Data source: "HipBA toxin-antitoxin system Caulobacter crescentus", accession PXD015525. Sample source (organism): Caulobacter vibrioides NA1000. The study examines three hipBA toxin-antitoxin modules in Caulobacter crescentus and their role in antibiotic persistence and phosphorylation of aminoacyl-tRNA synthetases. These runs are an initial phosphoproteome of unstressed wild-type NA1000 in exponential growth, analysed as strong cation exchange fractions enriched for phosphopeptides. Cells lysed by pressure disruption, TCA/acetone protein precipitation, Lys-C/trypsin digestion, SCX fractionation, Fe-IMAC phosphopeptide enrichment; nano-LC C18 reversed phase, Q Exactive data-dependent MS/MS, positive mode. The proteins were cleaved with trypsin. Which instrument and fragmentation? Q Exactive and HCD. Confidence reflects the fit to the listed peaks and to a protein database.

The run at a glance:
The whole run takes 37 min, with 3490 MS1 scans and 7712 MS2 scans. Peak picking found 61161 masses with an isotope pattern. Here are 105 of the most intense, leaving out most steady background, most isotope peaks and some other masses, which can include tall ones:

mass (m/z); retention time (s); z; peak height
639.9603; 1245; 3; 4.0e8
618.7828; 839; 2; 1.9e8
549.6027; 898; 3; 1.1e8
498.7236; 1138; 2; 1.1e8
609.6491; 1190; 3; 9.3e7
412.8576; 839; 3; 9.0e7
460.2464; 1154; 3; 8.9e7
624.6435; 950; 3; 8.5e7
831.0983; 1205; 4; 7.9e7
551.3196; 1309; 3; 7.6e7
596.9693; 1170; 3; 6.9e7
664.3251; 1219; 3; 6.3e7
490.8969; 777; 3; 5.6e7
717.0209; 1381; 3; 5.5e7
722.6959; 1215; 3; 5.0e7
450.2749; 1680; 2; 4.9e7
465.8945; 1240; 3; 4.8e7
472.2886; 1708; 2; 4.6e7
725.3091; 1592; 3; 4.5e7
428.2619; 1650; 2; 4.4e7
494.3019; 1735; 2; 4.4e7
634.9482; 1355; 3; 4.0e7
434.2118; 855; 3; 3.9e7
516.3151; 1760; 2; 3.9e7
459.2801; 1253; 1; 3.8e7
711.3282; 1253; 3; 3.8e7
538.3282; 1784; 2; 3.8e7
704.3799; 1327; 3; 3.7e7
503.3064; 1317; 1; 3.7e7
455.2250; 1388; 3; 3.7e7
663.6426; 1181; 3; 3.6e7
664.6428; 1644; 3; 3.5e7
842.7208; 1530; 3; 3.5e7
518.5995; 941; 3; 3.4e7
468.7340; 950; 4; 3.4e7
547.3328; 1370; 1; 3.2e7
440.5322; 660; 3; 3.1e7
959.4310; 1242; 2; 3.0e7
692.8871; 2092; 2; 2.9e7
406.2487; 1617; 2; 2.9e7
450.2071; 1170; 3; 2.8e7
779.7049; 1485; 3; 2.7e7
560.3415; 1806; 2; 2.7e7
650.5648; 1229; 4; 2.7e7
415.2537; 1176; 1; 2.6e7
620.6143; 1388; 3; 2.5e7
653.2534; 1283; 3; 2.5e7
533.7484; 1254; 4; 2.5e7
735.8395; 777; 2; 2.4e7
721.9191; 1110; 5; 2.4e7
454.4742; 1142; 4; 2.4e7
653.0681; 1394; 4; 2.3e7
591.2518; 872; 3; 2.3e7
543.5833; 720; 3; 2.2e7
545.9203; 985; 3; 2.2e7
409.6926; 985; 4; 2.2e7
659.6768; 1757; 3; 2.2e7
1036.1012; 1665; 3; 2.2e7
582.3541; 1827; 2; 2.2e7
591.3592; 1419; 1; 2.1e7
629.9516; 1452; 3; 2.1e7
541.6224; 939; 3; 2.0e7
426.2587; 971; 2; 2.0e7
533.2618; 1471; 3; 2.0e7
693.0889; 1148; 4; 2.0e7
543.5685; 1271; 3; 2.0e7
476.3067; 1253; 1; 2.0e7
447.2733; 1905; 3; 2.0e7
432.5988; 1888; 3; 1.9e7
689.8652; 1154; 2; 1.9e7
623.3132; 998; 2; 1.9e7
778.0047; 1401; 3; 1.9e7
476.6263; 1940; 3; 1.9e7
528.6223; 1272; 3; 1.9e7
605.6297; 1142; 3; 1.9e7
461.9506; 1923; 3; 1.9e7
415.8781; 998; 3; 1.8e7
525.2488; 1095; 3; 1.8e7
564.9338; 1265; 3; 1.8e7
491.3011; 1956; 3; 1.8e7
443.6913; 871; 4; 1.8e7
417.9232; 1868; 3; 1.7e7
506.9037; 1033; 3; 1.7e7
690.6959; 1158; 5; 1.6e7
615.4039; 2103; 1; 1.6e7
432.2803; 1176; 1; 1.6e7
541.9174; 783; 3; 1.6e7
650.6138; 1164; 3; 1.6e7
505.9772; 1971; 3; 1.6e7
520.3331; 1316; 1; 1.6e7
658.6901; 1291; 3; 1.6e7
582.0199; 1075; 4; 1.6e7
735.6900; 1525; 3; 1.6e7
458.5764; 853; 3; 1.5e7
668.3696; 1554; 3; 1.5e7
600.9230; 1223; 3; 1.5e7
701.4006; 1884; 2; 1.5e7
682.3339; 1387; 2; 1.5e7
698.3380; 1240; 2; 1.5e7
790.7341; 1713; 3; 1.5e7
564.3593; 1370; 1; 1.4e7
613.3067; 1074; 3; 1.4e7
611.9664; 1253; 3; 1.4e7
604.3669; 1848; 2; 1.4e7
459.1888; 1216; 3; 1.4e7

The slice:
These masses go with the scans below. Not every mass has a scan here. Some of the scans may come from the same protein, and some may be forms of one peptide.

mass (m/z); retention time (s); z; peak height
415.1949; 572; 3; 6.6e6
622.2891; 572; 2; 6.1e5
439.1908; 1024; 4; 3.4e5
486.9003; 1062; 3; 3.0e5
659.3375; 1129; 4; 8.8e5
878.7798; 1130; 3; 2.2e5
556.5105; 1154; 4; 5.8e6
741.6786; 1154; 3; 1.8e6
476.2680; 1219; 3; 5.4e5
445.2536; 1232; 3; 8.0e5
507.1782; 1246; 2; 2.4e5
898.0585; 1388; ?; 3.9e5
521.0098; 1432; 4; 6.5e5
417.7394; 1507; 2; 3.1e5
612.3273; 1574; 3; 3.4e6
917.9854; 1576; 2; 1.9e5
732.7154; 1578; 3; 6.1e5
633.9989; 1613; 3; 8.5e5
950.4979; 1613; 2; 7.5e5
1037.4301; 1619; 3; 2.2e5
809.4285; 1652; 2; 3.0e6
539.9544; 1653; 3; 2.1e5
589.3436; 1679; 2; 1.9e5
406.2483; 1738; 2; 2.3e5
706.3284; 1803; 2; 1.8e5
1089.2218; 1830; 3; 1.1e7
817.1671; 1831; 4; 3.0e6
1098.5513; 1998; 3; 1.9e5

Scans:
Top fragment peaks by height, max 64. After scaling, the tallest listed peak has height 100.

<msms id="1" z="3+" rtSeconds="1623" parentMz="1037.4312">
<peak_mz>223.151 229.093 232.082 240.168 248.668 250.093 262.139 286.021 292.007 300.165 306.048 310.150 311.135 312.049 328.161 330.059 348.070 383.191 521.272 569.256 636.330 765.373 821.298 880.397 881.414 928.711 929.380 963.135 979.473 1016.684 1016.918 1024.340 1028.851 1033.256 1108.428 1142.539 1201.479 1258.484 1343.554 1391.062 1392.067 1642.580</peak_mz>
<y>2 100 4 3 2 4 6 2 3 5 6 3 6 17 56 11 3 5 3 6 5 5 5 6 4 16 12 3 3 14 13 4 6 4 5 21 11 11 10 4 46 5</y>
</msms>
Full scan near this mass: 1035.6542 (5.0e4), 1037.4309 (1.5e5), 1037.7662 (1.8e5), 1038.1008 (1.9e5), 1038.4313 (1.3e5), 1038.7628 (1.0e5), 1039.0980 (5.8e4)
Marked peaks: y2 +DK (262.14), y26^2+ (1343.55), y27^2+ +P (1392.07), b2 +NN (229.09), b3 +V (328.16), b3-H2O (310.15), b3-NH3 (311.14), a3 (300.17), int. PGID (383.19), int. PGIDAD (569.26)
Hits:
* NNVPGIDADCGGACACATCHVYVDEAWLDK: 0.60

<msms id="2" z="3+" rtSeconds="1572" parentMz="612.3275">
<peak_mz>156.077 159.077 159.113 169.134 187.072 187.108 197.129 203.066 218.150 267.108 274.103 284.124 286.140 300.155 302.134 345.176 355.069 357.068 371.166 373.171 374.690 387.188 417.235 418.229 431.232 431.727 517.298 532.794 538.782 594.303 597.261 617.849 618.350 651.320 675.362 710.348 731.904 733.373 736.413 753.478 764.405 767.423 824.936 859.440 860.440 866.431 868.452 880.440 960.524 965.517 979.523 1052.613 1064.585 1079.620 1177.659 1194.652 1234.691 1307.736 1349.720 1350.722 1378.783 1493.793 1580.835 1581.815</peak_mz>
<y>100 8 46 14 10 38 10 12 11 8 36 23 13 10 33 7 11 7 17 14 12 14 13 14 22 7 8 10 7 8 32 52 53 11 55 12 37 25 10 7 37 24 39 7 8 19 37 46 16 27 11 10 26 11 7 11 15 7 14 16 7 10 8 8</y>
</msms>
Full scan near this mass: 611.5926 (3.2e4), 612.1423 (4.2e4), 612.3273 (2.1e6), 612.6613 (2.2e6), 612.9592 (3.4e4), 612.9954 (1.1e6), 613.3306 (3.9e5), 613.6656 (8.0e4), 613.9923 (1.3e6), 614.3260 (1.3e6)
Marked peaks: y1 +H (156.08), y3 +SQ (371.17), y5 +PE (597.26), y6 +L (710.35), y8 +VR (965.52), y9 +V (1064.59), y9^2+ (532.79), y10 +L (1177.66), y11 +G (1234.69), y11^2+ (617.85), y12 +D (1349.72), y12^2+ (675.36), y13^2+ +L (731.90), y14^2+ +A (767.42), y15^2+ +D (824.94), y16^2+ +S (868.45), b2 +VS (187.11), b3 +D (302.13), b4 +A (373.17), y2-NH3 (267.11), y16-H2O^2+ (859.44), b3-H2O (284.12), a2 (159.11), a4 (345.18), int. DA-CO (159.08), int. DA (187.07), int. SD (203.07), int. SDA (274.10), int. LDG (286.14), int. DAL (300.16), int. SDAL (387.19), y11^2+ M+1 (618.35), y12 M+1 (1350.72)
Hits:
* VSDALDGLVVRLPESQH: 0.99

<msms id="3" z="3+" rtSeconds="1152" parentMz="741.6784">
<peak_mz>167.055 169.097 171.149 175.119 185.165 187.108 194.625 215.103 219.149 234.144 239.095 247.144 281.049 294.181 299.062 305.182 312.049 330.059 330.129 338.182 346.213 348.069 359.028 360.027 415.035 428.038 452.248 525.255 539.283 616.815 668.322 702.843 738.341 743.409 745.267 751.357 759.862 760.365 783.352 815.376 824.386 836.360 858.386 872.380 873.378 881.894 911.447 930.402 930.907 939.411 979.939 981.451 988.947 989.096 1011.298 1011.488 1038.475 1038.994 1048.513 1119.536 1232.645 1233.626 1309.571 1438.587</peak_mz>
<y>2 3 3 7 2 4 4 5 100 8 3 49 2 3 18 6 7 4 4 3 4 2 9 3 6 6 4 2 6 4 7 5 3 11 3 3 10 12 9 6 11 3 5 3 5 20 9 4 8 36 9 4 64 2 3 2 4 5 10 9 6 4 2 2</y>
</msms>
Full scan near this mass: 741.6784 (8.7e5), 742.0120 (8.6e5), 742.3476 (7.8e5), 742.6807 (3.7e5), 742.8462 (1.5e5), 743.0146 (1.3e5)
Marked peaks: y2 +SK (234.14), y3 +A (305.18), y4 +F (452.25), y5 +S (539.28), y6 +E (668.32), y7 +D (783.35), y8 +K (911.45), y9 +H (1048.51), y10 +A (1119.54), y11 +L (1232.65), y11^2+ (616.82), y13^2+ +GD (702.84), y14^2+ +N (759.86), y15^2+ +E (824.39), y16^2+ +D (881.89), y17^2+ +D (939.41), y18^2+ +V (988.95), y19^2+ +V (1038.48), b2 +FV (247.14), b3 +V (346.21), y14-NH3^2+ (751.36), y15-H2O^2+ (815.38), y16-NH3^2+ (873.38), y17-H2O^2+ (930.40), y17-NH3^2+ (930.91), y18-H2O^2+ (979.94), a2 (219.15), int. VD-CO (187.11), int. VD (215.10), int. VDD (330.13), y14^2+ M+1 (760.37)
Hits:
* FVVDDENGDLAHKDESFASK: 0.99

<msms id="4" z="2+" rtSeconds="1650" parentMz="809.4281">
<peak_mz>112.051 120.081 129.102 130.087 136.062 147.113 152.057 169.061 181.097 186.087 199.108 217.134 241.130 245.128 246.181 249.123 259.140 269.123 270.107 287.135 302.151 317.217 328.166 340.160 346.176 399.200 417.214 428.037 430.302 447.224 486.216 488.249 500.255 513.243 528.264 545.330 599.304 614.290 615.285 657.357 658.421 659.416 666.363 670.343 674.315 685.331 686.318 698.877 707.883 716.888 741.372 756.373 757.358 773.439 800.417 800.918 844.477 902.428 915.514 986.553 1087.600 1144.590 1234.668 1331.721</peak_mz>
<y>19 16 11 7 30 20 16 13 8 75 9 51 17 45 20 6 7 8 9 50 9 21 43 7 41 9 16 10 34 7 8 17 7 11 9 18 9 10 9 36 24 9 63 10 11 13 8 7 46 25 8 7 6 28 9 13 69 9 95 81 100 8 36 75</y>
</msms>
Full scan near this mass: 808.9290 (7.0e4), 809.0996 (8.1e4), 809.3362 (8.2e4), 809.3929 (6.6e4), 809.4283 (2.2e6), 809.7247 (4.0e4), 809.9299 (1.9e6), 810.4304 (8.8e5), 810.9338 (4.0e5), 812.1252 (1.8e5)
Marked peaks: y1 +K (147.11), y2 +V (246.18), y3 +A (317.22), y4 +L (430.30), y5 +D (545.33), y7 +DI (773.44), y8 +A (844.48), y9 +A (915.51), y10 +A (986.55), y11 +T (1087.60), y12 +F (1234.67), y13 +P (1331.72), y13^2+ (666.36), y14^2+ +T (716.89), b2 +AN (186.09), b3 +T (287.14), y1-H2O (129.10), y1-NH3 (130.09), y13-H2O^2+ (657.36), y14-H2O^2+ (707.88), b2-NH3 (169.06), b3-H2O (269.12), b3-NH3 (270.11), b5-H2O (513.24), b6-H2O (614.29), b7-H2O (685.33), b7-NH3 (686.32), b8-H2O (756.37), b8-NH3 (757.36), a3 (259.14), precursor-H2O^2+ (800.42), precursor-NH3^2+ (800.92), int. TP-H2O (181.10), int. TP (199.11), int. PF-CO (217.13), int. PF (245.13), int. FT (249.12), int. TPF-H2O (328.17), int. TPF (346.18), int. PFTA (417.21), int. TPFT (447.22), int. PFTAA (488.25), F immonium (120.08)
Hits:
* ANTPFTAAADIDLAVK: 0.99

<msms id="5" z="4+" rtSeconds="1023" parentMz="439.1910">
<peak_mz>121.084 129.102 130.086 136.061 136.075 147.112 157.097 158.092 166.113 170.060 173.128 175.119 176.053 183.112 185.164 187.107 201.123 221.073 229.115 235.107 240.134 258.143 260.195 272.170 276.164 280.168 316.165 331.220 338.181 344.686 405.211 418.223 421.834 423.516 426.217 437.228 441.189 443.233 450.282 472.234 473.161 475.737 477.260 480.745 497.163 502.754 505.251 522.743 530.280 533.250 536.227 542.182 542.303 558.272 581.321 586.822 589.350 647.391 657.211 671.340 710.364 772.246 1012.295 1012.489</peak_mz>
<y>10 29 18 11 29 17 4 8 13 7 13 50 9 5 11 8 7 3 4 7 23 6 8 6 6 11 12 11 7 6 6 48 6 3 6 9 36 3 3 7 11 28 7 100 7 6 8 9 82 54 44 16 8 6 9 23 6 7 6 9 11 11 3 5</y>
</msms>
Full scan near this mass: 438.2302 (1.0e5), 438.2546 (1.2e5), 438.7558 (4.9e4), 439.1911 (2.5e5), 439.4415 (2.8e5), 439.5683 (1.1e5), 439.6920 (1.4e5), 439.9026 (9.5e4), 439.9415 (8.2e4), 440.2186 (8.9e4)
Marked peaks: nothing assigned
Hits: unassigned

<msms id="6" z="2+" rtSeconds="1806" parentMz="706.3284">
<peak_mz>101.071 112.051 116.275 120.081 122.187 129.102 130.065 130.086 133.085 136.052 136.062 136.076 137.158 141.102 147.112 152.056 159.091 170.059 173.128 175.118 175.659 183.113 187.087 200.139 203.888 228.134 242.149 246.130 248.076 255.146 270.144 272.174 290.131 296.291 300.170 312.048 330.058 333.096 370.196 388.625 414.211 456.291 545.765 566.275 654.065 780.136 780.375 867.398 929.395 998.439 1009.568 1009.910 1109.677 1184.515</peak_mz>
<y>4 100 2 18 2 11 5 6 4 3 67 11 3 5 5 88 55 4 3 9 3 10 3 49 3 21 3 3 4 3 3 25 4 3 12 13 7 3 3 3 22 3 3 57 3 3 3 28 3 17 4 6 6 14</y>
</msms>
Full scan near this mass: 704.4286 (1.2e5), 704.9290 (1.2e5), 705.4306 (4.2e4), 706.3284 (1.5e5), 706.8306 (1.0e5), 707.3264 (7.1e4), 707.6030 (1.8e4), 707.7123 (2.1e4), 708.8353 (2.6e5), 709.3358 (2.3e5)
Marked peaks: y1 +R (175.12), y4 +PYM (566.28), y6 +VD (780.38), y7 +S (867.40), y8 +M (998.44), y9 +W (1184.52), b2 +NL (228.13), b3 +W (414.21), a2 (200.14), Y immonium (136.08), W immonium (159.09)
Hits:
* NLWMSVDPYMR: 0.99

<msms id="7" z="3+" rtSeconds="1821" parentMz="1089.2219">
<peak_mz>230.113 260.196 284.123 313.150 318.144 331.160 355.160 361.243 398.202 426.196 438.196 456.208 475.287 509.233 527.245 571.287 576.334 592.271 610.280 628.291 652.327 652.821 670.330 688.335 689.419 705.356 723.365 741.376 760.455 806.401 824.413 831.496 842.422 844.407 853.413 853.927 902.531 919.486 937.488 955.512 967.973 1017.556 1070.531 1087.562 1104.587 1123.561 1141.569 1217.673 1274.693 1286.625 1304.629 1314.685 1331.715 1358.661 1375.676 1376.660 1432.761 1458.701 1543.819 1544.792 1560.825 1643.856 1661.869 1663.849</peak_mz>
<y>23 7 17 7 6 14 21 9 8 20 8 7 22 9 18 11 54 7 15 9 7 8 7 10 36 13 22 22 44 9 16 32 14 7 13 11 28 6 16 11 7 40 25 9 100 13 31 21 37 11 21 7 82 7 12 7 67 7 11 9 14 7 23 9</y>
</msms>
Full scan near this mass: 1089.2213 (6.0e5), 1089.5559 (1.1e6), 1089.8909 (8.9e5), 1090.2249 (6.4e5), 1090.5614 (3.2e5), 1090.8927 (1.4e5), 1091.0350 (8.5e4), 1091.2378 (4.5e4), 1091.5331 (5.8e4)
Marked peaks: y2 +LK (260.20), y3 +T (361.24), y4 +N (475.29), y5 +T (576.33), y6 +L (689.42), y7 +A (760.46), y8 +A (831.50), y9 +A (902.53), y10 +D (1017.56), y11 +S (1104.59), y12 +L (1217.67), y13 +G (1274.69), y14 +G (1331.72), y15 +T (1432.76), y16 +Q (1560.83), y17 +T (1661.87), b3 +APD (284.12), b4 +A (355.16), b5 +A (426.20), b6 +T (527.25), b7 +T (628.29), b8 +L (741.38), b9 +T (842.42), b10 +L (955.51), b11 +D (1070.53), b12 +A (1141.57), b13 +Y (1304.63), b14 +A (1375.68), y11-NH3 (1087.56), y14-NH3 (1314.69), y17-H2O (1643.86), b6-H2O (509.23), b7-H2O (610.28), b8-H2O (723.37), b9-H2O (824.41), b12-H2O (1123.56), b13-H2O (1286.63), b15-H2O (1458.70), a5 (398.20), int. TQ (230.11), int. TQT-H2O (313.15), int. TQT (331.16), int. PDAAT (456.21)
Hits:
* APDAATTLTLDAYATQTQTGGLSDAAALTNTLK: 0.98

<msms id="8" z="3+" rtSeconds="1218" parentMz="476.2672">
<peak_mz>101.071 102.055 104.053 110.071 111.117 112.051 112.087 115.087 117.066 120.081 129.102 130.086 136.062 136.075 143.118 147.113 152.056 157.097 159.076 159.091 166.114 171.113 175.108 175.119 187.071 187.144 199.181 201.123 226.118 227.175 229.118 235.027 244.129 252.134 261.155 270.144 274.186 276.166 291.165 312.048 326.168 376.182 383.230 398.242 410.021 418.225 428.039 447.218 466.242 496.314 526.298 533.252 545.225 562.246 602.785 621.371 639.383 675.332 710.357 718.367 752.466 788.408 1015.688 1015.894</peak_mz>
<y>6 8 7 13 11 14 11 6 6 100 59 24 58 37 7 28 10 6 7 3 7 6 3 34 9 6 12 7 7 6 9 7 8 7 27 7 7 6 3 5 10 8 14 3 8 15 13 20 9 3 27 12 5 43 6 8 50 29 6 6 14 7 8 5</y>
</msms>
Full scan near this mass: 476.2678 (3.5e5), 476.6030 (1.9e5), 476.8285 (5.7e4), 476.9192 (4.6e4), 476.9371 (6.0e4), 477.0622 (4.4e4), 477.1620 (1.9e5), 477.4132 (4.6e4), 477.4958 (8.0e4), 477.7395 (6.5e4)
Marked peaks: y1 +K (147.11), y2 +N (261.16), y3 +D (376.18), y4 +A (447.22), y5 +D (562.25), y6 +L (675.33), y7 +L (788.41), b6 (526.30), b7 +L (639.38), b8 +L (752.47), y1-H2O (129.10), y1-NH3 (130.09), y2-NH3 (244.13), y5-NH3 (545.23), b3-H2O^2+ (120.08), b7-H2O (621.37), a2 (101.07), int. DA-CO (159.08), int. DA (187.07), int. LL-CO (199.18), int. LD-CO (201.12), int. LL (227.18), int. LD (229.12), int. PTA-H2O (252.13), int. PTA (270.14), int. PTAL (383.23), int. AKPT (398.24), int. PTALL (496.31)
Hits:
* GAKPTALLLDADNK: 0.99

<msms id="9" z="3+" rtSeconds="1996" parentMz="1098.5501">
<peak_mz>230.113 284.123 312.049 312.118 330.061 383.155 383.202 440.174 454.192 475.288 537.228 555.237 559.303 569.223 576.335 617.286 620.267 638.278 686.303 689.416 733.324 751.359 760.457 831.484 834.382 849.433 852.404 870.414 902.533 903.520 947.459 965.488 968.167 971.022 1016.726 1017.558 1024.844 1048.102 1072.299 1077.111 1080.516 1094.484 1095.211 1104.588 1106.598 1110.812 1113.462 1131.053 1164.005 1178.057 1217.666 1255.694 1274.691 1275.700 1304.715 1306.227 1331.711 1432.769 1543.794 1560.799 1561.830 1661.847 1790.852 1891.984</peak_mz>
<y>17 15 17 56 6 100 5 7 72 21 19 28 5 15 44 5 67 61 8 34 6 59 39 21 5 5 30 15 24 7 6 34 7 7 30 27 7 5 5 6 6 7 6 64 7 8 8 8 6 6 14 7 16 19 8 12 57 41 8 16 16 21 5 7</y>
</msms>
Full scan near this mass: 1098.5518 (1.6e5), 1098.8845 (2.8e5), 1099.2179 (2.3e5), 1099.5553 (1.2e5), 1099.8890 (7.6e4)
Relative to scan 7, the neutral mass is about 27.98 Da heavier. Recurring here: that scan's y10, y11, y12, y13, y14, y15, y16 and y17. Shifted by that mass: that scan's b4 to 383.16, b5 to 454.19, b6 to 555.24, b9 to 870.41.
Marked peaks: y4 (475.29), y5 +T (576.34), y6 +L (689.42), y7 +A (760.46), y8 +A (831.48), y9 +A (902.53), y10 +D (1017.56), y11 +S (1104.59), y12 +L (1217.67), y13 +G (1274.69), y14 +G (1331.71), y15 +T (1432.77), y16 +Q (1560.80), y17 +T (1661.85), b3 +(fo)-APD (312.12), b4 +A (383.16), b5 +A (454.19), b6 +T (555.24), b9 +TLT (870.41), y5-NH3 (559.30), y16-NH3 (1543.79), b6-H2O (537.23), b7-H2O (638.28), b8-H2O (751.36), b9-H2O (852.40), b10-H2O (965.49), b11-H2O (1080.52), a3 (284.12), int. TQ (230.11), y13 M+1 (1275.70)
Hits:
* (fo)-APDAATTLTLDAYATQTQTGGLSDAAALTNTLK: 0.90

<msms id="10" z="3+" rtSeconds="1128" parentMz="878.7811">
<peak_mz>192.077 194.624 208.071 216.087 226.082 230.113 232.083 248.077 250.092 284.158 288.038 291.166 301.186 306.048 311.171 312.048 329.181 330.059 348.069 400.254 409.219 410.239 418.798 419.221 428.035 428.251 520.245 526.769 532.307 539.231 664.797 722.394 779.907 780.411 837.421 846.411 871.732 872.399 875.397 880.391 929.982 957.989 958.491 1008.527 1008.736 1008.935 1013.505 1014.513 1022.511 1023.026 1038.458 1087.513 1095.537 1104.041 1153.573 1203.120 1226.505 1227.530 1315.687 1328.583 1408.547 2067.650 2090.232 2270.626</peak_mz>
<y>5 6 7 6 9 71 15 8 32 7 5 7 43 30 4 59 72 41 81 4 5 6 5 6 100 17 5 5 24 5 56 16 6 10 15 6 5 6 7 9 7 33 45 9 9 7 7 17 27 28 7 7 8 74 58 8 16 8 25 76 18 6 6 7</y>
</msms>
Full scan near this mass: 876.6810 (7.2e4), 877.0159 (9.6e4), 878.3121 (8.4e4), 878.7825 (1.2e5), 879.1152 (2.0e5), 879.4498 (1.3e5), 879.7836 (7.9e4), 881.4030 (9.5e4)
Marked peaks: y3 +GSK (291.17), y4 +Q (419.22), y5 +I (532.31), y12 (1315.69), y13^2+ +K (722.39), y14^2+ +D (779.91), y15^2+ +D (837.42), y18^2+ +GAI (957.99), y19^2+ +E (1022.51), y20^2+ +Y (1104.04), y21^2+ +V (1153.57), y22^2+ +V (1203.12), b3 +TGA (230.11), b4 +V (329.18), b5 +V (428.25), b18^2+ (929.98), y19-H2O^2+ (1013.51), y20-NH3^2+ (1095.54), b4-H2O (311.17), b5-H2O (410.24), a4 (301.19), a5 (400.25), y14^2+ M+1 (780.41), y18^2+ M+1 (958.49)
Hits:
* TGAVVYEGAIDDKPTNKVEDIQGSK: 0.99

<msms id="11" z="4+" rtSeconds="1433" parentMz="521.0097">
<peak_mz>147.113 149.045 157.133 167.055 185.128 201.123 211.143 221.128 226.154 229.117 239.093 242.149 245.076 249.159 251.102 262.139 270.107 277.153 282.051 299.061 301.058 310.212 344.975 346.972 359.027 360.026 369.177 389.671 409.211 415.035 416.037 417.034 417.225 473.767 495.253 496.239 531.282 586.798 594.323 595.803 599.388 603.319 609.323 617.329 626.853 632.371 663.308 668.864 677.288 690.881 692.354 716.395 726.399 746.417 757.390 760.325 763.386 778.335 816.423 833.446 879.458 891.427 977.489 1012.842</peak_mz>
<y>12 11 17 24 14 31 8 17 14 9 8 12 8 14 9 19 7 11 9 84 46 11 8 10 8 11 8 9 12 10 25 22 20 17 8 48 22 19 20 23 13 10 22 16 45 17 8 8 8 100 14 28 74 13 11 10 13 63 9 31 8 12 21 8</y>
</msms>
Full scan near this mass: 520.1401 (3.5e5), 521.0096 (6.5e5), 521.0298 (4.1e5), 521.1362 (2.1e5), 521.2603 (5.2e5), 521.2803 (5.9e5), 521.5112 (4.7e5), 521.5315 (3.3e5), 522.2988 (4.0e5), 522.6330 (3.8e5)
Marked peaks: y1 +K (147.11), y5 (632.37), y6 +N (746.42), y7 +S (833.45), y7^2+ (417.23), y8^2+ +L (473.77), y9^2+ +D (531.28), y10^2+ +E (595.80), b5 (663.31), b6 +D (778.34), b6^2+ (389.67), b7 +L (891.43), y7-NH3 (816.42), y10-H2O^2+ (586.80), b6-H2O (760.33), a2 (221.13)
Hits:
* TFREEDLEDLSNSIREK: 0.99
Probably co-isolated: DYKPIVYPKPDGVISFDK [z=4] - y2 (262.14), y4 (496.24), y5 (609.32), b5 (617.33), b6 (716.40), b7 (879.46), y9 (977.49)

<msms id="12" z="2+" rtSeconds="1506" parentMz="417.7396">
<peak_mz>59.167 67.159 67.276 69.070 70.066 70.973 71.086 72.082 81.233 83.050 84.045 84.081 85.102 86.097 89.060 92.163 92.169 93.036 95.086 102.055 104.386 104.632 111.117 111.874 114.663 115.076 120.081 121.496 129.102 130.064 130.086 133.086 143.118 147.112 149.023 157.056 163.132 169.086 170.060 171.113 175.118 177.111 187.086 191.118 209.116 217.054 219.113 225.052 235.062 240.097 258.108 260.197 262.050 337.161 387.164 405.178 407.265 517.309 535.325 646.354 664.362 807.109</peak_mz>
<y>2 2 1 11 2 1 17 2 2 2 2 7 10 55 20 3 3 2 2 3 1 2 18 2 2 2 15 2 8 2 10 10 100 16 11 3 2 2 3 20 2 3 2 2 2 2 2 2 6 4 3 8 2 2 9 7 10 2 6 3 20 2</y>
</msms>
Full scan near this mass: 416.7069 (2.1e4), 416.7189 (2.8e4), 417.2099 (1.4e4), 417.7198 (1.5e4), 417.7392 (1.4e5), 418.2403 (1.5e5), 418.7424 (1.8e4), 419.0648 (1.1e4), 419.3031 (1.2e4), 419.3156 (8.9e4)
Marked peaks: y1 +K (147.11), y2 +L (260.20), y3 +F (407.27), y4 +Q (535.33), y5 +E (664.36), b2 +GL (171.11), y1-H2O (129.10), y1-NH3 (130.09), y4-H2O (517.31), y5-H2O (646.35), a2 (143.12), int. EQ-H2O (240.10), int. EQ (258.11), int. EQF-H2O (387.16), int. EQF (405.18), E-H2O immonium (84.05), K-NH3 immonium (84.08), L/I immonium (86.10), E immonium (102.06), F immonium (120.08)
Hits:
* GLEQFLK: 0.99

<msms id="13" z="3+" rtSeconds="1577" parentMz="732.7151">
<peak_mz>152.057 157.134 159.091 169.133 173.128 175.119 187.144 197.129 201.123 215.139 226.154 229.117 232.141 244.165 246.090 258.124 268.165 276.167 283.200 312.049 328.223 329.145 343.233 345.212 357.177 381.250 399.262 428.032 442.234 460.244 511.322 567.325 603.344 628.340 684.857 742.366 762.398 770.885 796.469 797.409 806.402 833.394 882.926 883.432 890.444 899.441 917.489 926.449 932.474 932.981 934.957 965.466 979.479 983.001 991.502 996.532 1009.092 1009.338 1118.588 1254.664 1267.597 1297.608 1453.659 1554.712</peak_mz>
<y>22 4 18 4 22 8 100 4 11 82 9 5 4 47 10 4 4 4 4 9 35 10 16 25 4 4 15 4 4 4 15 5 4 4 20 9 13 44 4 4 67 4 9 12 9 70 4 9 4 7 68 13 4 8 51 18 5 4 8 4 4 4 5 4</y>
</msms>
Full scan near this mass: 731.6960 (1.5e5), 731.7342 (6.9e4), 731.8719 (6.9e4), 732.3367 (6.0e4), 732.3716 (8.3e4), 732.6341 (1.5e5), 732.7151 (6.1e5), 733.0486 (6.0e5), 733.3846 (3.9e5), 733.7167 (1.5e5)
Marked peaks: y2 +PK (244.17), y3 +T (345.21), y4 +D (460.24), y11 (1254.66), y12^2+ +N (684.86), y13^2+ +D (742.37), y14^2+ +G (770.89), y15^2+ +A (806.40), y16^2+ +W (899.44), y17^2+ +A (934.96), y18^2+ +L (991.50), b2 +TL (215.14), b3 +L (328.22), b4 +A (399.26), y2-H2O (226.15), y4-H2O (442.23), y16-H2O^2+ (890.44), b2-H2O (197.13), b4-H2O (381.25), b5-H2O (567.33), a2 (187.14), int. ID-CO (201.12), int. ID (229.12), int. AW (258.12), W immonium (159.09)
Hits:
* TLLAWAGDNPEREGLIDTPK: 0.99

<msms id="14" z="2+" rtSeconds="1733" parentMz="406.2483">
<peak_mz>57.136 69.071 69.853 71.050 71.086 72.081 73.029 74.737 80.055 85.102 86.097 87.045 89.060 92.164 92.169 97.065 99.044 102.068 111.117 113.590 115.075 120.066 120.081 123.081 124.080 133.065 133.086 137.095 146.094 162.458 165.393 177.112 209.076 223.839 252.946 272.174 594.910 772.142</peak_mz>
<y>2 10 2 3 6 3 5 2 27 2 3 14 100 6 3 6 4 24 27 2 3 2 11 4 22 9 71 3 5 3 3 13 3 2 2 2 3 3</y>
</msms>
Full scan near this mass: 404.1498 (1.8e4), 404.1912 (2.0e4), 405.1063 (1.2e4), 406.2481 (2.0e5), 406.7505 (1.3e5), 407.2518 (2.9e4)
Marked peaks: nothing assigned
Hits: no peptide assigned

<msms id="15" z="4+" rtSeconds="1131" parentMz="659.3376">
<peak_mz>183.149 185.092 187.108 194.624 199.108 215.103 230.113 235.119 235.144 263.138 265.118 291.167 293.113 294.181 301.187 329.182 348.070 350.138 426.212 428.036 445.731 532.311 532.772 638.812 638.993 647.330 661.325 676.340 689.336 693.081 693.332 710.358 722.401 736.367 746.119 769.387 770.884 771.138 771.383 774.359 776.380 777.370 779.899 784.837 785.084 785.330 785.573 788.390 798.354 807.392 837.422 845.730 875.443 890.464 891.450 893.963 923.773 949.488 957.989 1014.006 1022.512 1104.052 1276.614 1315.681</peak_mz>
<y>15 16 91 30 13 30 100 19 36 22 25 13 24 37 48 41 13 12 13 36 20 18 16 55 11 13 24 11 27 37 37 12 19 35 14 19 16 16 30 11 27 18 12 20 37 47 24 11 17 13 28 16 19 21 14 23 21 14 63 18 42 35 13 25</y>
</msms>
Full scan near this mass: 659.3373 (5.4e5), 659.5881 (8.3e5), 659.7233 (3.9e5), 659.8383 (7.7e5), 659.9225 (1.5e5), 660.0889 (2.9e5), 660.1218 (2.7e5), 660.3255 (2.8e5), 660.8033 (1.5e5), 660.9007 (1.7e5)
Same neutral mass as scan 10, in a different charge state and at about the same time. The peaks in common include scan 10's y5, y12, y13^2+, y14^2+, y15^2+, y18^2+, y19^2+ and y20^2+.
Marked peaks: y3 +GSK (291.17), y5 +IQ (532.31), y6 +D (647.33), y7 +E (776.38), y8 +V (875.44), y12 (1315.68), y13^2+ +K (722.40), y14^2+ +D (779.90), y15^2+ +D (837.42), y16^2+ +I (893.96), y18^2+ +GA (957.99), y18^3+ (638.99), y19^2+ +E (1022.51), y20^2+ +Y (1104.05), y20^3+ (736.37), y21^3+ +V (769.39), b3 +TGA (230.11), b4 +V (329.18), b8 (777.37), y14-NH3^2+ (771.38), y18-NH3^2+ (949.49), y19-NH3^2+ (1014.01), b16-H2O^2+ (807.39), a4 (301.19)
Hits:
* TGAVVYEGAIDDKPTNKVEDIQGSK: 0.99

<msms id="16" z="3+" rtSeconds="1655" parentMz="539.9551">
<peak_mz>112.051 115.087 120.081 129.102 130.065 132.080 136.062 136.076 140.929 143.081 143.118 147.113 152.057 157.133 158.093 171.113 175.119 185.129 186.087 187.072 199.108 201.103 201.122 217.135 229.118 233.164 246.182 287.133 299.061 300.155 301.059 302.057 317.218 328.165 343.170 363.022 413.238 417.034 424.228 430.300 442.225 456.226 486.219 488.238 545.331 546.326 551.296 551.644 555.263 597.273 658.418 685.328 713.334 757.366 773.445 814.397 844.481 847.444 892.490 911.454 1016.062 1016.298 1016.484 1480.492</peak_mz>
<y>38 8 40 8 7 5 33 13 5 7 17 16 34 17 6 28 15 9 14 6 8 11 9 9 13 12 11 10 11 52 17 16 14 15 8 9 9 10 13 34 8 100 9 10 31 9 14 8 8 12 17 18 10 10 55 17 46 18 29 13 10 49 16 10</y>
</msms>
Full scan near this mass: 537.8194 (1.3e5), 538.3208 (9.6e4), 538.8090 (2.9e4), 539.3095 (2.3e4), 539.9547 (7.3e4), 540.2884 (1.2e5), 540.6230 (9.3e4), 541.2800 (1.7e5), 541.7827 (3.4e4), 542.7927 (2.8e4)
Same neutral mass as scan 4, in a different charge state and at about the same time. Shared peaks include scan 4's b3, y1, y2, y3, y4, y5, y7 and y8.
Marked peaks: y1 +K (147.11), y2 +V (246.18), y3 +A (317.22), y4 +L (430.30), y5 +D (545.33), y6 +I (658.42), y7 +D (773.45), y8 +A (844.48), b2 +AN (186.09), b3 +T (287.13), y1-H2O (129.10), b7-H2O (685.33), b8-NH3 (757.37), a2 (158.09), F immonium (120.08)
Hits:
* ANTPFTAAADIDLAVK: 0.99
Probably co-isolated: LADLLQFTR [z=2] - y1 (175.12), b2 (185.13), b3 (300.16), b4 (413.24), y4 (551.30), y7 (892.49)

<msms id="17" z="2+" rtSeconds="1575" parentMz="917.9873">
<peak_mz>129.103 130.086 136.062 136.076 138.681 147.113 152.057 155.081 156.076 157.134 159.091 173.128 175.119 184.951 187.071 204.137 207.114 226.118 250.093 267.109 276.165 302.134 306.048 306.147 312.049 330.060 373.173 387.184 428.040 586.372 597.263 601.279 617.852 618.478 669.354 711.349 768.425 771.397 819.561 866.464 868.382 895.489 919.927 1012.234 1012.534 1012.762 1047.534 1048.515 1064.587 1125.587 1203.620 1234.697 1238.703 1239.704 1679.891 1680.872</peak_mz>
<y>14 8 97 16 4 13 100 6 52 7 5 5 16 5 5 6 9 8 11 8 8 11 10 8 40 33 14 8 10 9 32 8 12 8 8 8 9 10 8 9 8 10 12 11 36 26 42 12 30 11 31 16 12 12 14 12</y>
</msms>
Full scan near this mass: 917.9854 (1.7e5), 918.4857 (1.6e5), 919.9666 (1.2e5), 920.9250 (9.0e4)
The same neutral mass as scan 2, in a different charge state and at about the same time. Recurring here: that scan's b3, b4, y1, y5, y9, y11 and y11^2+.
Marked peaks: y1 +H (156.08), y5 (597.26), y7 +RL (866.46), y9 +VV (1064.59), y11 +GL (1234.70), y11^2+ (617.85), b3 +VSD (302.13), b4 +A (373.17), b6 +LD (601.28), b8 +GL (771.40), b12 (1238.70), b16 (1679.89), y2-NH3 (267.11), b12 M+1 (1239.70)
Hits:
* VSDALDGLVVRLPESQH: 0.90

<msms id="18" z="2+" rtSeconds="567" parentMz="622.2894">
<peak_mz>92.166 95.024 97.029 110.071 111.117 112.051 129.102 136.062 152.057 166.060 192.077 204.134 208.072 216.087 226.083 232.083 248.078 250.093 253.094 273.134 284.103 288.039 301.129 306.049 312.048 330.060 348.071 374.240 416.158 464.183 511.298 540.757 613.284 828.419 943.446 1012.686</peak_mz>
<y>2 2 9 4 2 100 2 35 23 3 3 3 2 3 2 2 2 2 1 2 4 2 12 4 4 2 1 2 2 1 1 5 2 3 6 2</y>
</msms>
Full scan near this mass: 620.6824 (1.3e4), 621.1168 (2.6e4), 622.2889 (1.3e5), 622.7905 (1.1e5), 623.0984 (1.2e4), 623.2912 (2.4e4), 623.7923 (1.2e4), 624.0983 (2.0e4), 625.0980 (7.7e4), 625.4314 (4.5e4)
Marked peaks: y2 +GK (204.13), y4 +GL (374.24), y5 +H (511.30), y8 +TSE (828.42), y9 +D (943.45), y10^2+ +H (540.76), b2 +YH (301.13), b3 +D (416.16), b8^2+ (464.18), y1-H2O (129.10), a2 (273.13), precursor-H2O^2+ (613.28), H immonium (110.07)
Hits:
* YHDTSEHGLGK: 0.99

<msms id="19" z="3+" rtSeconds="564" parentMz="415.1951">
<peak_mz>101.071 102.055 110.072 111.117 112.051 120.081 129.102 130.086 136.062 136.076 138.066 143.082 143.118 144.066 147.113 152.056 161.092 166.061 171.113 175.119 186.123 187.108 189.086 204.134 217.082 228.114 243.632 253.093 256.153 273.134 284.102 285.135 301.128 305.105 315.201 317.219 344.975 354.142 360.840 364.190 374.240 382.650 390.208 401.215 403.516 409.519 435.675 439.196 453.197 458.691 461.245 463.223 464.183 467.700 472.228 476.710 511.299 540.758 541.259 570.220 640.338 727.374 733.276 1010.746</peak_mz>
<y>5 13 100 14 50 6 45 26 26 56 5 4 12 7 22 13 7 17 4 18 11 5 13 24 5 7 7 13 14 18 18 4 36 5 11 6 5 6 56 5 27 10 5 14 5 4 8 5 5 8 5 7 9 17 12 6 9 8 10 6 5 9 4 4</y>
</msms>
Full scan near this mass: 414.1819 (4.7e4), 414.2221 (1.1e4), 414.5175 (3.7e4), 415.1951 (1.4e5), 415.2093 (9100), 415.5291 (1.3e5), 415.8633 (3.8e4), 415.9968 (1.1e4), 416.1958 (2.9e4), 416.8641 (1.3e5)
Same neutral mass as scan 18, at another charge and at about the same time. Recurring here: that scan's b2, b8^2+, y2, y4, y5 and y10^2+.
Marked peaks: y1 +K (147.11), y2 +G (204.13), y3 +L (317.22), y4 +G (374.24), y5 +H (511.30), y5^2+ (256.15), y6 +E (640.34), y7 +S (727.37), y7^2+ (364.19), y9^2+ +DT (472.23), y10^2+ +H (540.76), y10^3+ (360.84), b2 +YH (301.13), b6 (733.28), b7^2+ +H (435.68), b8^2+ +G (464.18), y1-H2O (129.10), y1-NH3 (130.09), y2-H2O (186.12), y2-NH3 (187.11), y9-H2O^2+ (463.22), a2 (273.13), precursor-NH3^3+ (409.52), int. GL-CO (143.12), int. TS-CO (161.09), int. GL (171.11), int. TS (189.09), int. DT (217.08), int. HD (253.09), int. HDT (354.14), E immonium (102.06), H immonium (110.07), Y immonium (136.08), y10^2+ M+1 (541.26)
Hits:
* YHDTSEHGLGK: 0.99

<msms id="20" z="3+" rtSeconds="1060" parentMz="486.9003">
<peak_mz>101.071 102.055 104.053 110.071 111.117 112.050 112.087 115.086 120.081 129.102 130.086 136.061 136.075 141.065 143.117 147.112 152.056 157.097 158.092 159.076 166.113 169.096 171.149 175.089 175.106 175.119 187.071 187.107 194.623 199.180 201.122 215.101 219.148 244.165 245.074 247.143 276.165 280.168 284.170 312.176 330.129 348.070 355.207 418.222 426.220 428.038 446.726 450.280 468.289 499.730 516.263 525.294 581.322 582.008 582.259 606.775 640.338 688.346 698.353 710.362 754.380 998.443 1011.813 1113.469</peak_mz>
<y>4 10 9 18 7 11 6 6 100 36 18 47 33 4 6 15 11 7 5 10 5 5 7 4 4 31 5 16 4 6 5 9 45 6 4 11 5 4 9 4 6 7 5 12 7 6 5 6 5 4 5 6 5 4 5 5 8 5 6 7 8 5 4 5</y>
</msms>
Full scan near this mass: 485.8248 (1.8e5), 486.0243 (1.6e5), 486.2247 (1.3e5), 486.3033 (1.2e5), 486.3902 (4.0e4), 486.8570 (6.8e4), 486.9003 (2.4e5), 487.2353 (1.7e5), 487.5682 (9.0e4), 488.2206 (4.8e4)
Against scan 3, the neutral mass is about 764.33 Da lighter. Recurring here: that scan's b2. Shifted by that mass, divided by the ion's charge: scan 3's y8 to 147.11 (y1 here), y10 to 355.21 (y3 here), y16^2+ to 499.73 (y9^2+ here), y18^2+ to 606.78 (y11^2+ here).
Marked peaks: y1 +K (147.11), y2 +H (284.17), y3 +A (355.21), y4 +L (468.29), y6 +GD (640.34), y7 +N (754.38), y9 +DE (998.44), y9^2+ (499.73), y10 +D (1113.47), y11^2+ +V (606.78), b2 +FV (247.14), y1-H2O (129.10), y1-NH3 (130.09), y4-H2O (450.28), a2 (219.15), int. VDD (330.13), E immonium (102.06), H immonium (110.07), F immonium (120.08)
Hits:
* FVVDDENGDLAHK: 0.99

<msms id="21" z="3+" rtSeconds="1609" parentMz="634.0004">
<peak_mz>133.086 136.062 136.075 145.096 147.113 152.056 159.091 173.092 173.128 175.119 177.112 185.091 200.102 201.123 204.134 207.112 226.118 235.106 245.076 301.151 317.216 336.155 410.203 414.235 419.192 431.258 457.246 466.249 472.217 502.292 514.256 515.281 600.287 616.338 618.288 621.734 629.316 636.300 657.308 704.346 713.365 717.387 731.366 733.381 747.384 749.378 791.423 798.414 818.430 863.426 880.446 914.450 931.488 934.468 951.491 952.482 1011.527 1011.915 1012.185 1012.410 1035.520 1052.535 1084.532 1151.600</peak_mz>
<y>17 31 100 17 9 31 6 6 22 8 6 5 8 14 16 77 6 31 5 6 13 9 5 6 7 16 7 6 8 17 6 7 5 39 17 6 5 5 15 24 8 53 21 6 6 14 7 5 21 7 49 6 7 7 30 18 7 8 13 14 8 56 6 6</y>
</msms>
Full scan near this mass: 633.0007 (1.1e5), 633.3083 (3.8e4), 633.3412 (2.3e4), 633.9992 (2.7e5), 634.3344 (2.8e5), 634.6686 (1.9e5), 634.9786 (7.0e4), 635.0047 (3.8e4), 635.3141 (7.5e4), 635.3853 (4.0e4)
Marked peaks: y1 +K (147.11), y2 +G (204.13), y3 +L (317.22), y4 +N (431.26), y5 +A (502.29), y6 +N (616.34), y7 +T (717.39), y8 +Y (880.45), y9 +A (951.49), y10 +T (1052.54), y11 +V (1151.60), b2 +AY (235.11), b3 +T (336.16), b6 +TAQ (636.30), b7 +L (749.38), y4-NH3 (414.24), y8-NH3 (863.43), y9-NH3 (934.47), y10-NH3 (1035.52), b4-H2O (419.19), b6-H2O (618.29), b7-H2O (731.37), b9-H2O (931.49), a2 (207.11), int. TA-CO (145.10), int. TA (173.09), int. VT-CO (173.13), int. AQ (200.10), int. VT (201.12), int. TAQ (301.15), Y immonium (136.08)
Hits:
* AYTTAQLVTAYTNANLGK: 0.99

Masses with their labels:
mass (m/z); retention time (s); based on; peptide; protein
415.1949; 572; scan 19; YHDTSEHGLGK; Porin (A0A0H3CBE4)
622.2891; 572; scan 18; YHDTSEHGLGK; Porin (A0A0H3CBE4)
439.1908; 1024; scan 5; no label; -
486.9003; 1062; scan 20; FVVDDENGDLAHK; bamF
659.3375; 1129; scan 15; TGAVVYEGAIDDKPTNKVEDIQGSK; Thiol-disulfide isomerase and thioredoxin (A0A0H3C425)
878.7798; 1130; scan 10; TGAVVYEGAIDDKPTNKVEDIQGSK; Thiol-disulfide isomerase and thioredoxin (A0A0H3C425)
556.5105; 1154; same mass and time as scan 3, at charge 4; FVVDDENGDLAHKDESFASK; bamF
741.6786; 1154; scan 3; FVVDDENGDLAHKDESFASK; bamF
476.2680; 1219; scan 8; GAKPTALLLDADNK; Thiol-disulfide isomerase and thioredoxin (A0A0H3C425)
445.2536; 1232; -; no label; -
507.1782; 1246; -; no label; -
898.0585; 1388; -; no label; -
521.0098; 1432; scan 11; TFREEDLEDLSNSIREK; parB
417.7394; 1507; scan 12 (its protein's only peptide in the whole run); GLEQFLK; tal (rests on one peptide)
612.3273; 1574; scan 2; VSDALDGLVVRLPESQH; fdxB
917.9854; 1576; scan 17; VSDALDGLVVRLPESQH; fdxB
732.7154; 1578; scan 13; TLLAWAGDNPEREGLIDTPK; folE
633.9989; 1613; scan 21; AYTTAQLVTAYTNANLGK; rsaA
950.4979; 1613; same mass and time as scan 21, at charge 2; AYTTAQLVTAYTNANLGK; rsaA
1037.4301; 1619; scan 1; NNVPGIDADCGGACACATCHVYVDEAWLDK (uncertain); fdxB, if the peptide is right
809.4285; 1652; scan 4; ANTPFTAAADIDLAVK; rsaA
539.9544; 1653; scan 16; ANTPFTAAADIDLAVK; rsaA
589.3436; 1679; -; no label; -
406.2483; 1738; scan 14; no label; -
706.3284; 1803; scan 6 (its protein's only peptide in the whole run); NLWMSVDPYMR; NAD/NADH-dependent eicosanoid dehydrogenase (A0A0H3C864) (rests on one peptide)
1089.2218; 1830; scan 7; APDAATTLTLDAYATQTQTGGLSDAAALTNTLK; rsaA
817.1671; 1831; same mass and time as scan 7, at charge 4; APDAATTLTLDAYATQTQTGGLSDAAALTNTLK; rsaA
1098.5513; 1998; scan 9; (fo)-APDAATTLTLDAYATQTQTGGLSDAAALTNTLK; rsaA

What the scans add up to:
- Scans 3 and 20: 2 peptides of Beta-barrel assembly machine (BAM) protein BamF (bamF, A0A0H3C6G4). These scans cover residues 110-129 of its 189 residues.
- Scans 4, 7, 9, 16 and 21: 3 peptides of S-layer protein (rsaA, P35828). These scans cover residues 2-52 and 178-193 of its 1026 residues.
- Scans 8, 10 and 15: 2 peptides of Thiol-disulfide isomerase and thioredoxin (CCNA_00220, A0A0H3C425). These scans cover residues 112-125 and 144-168 of its 201 residues.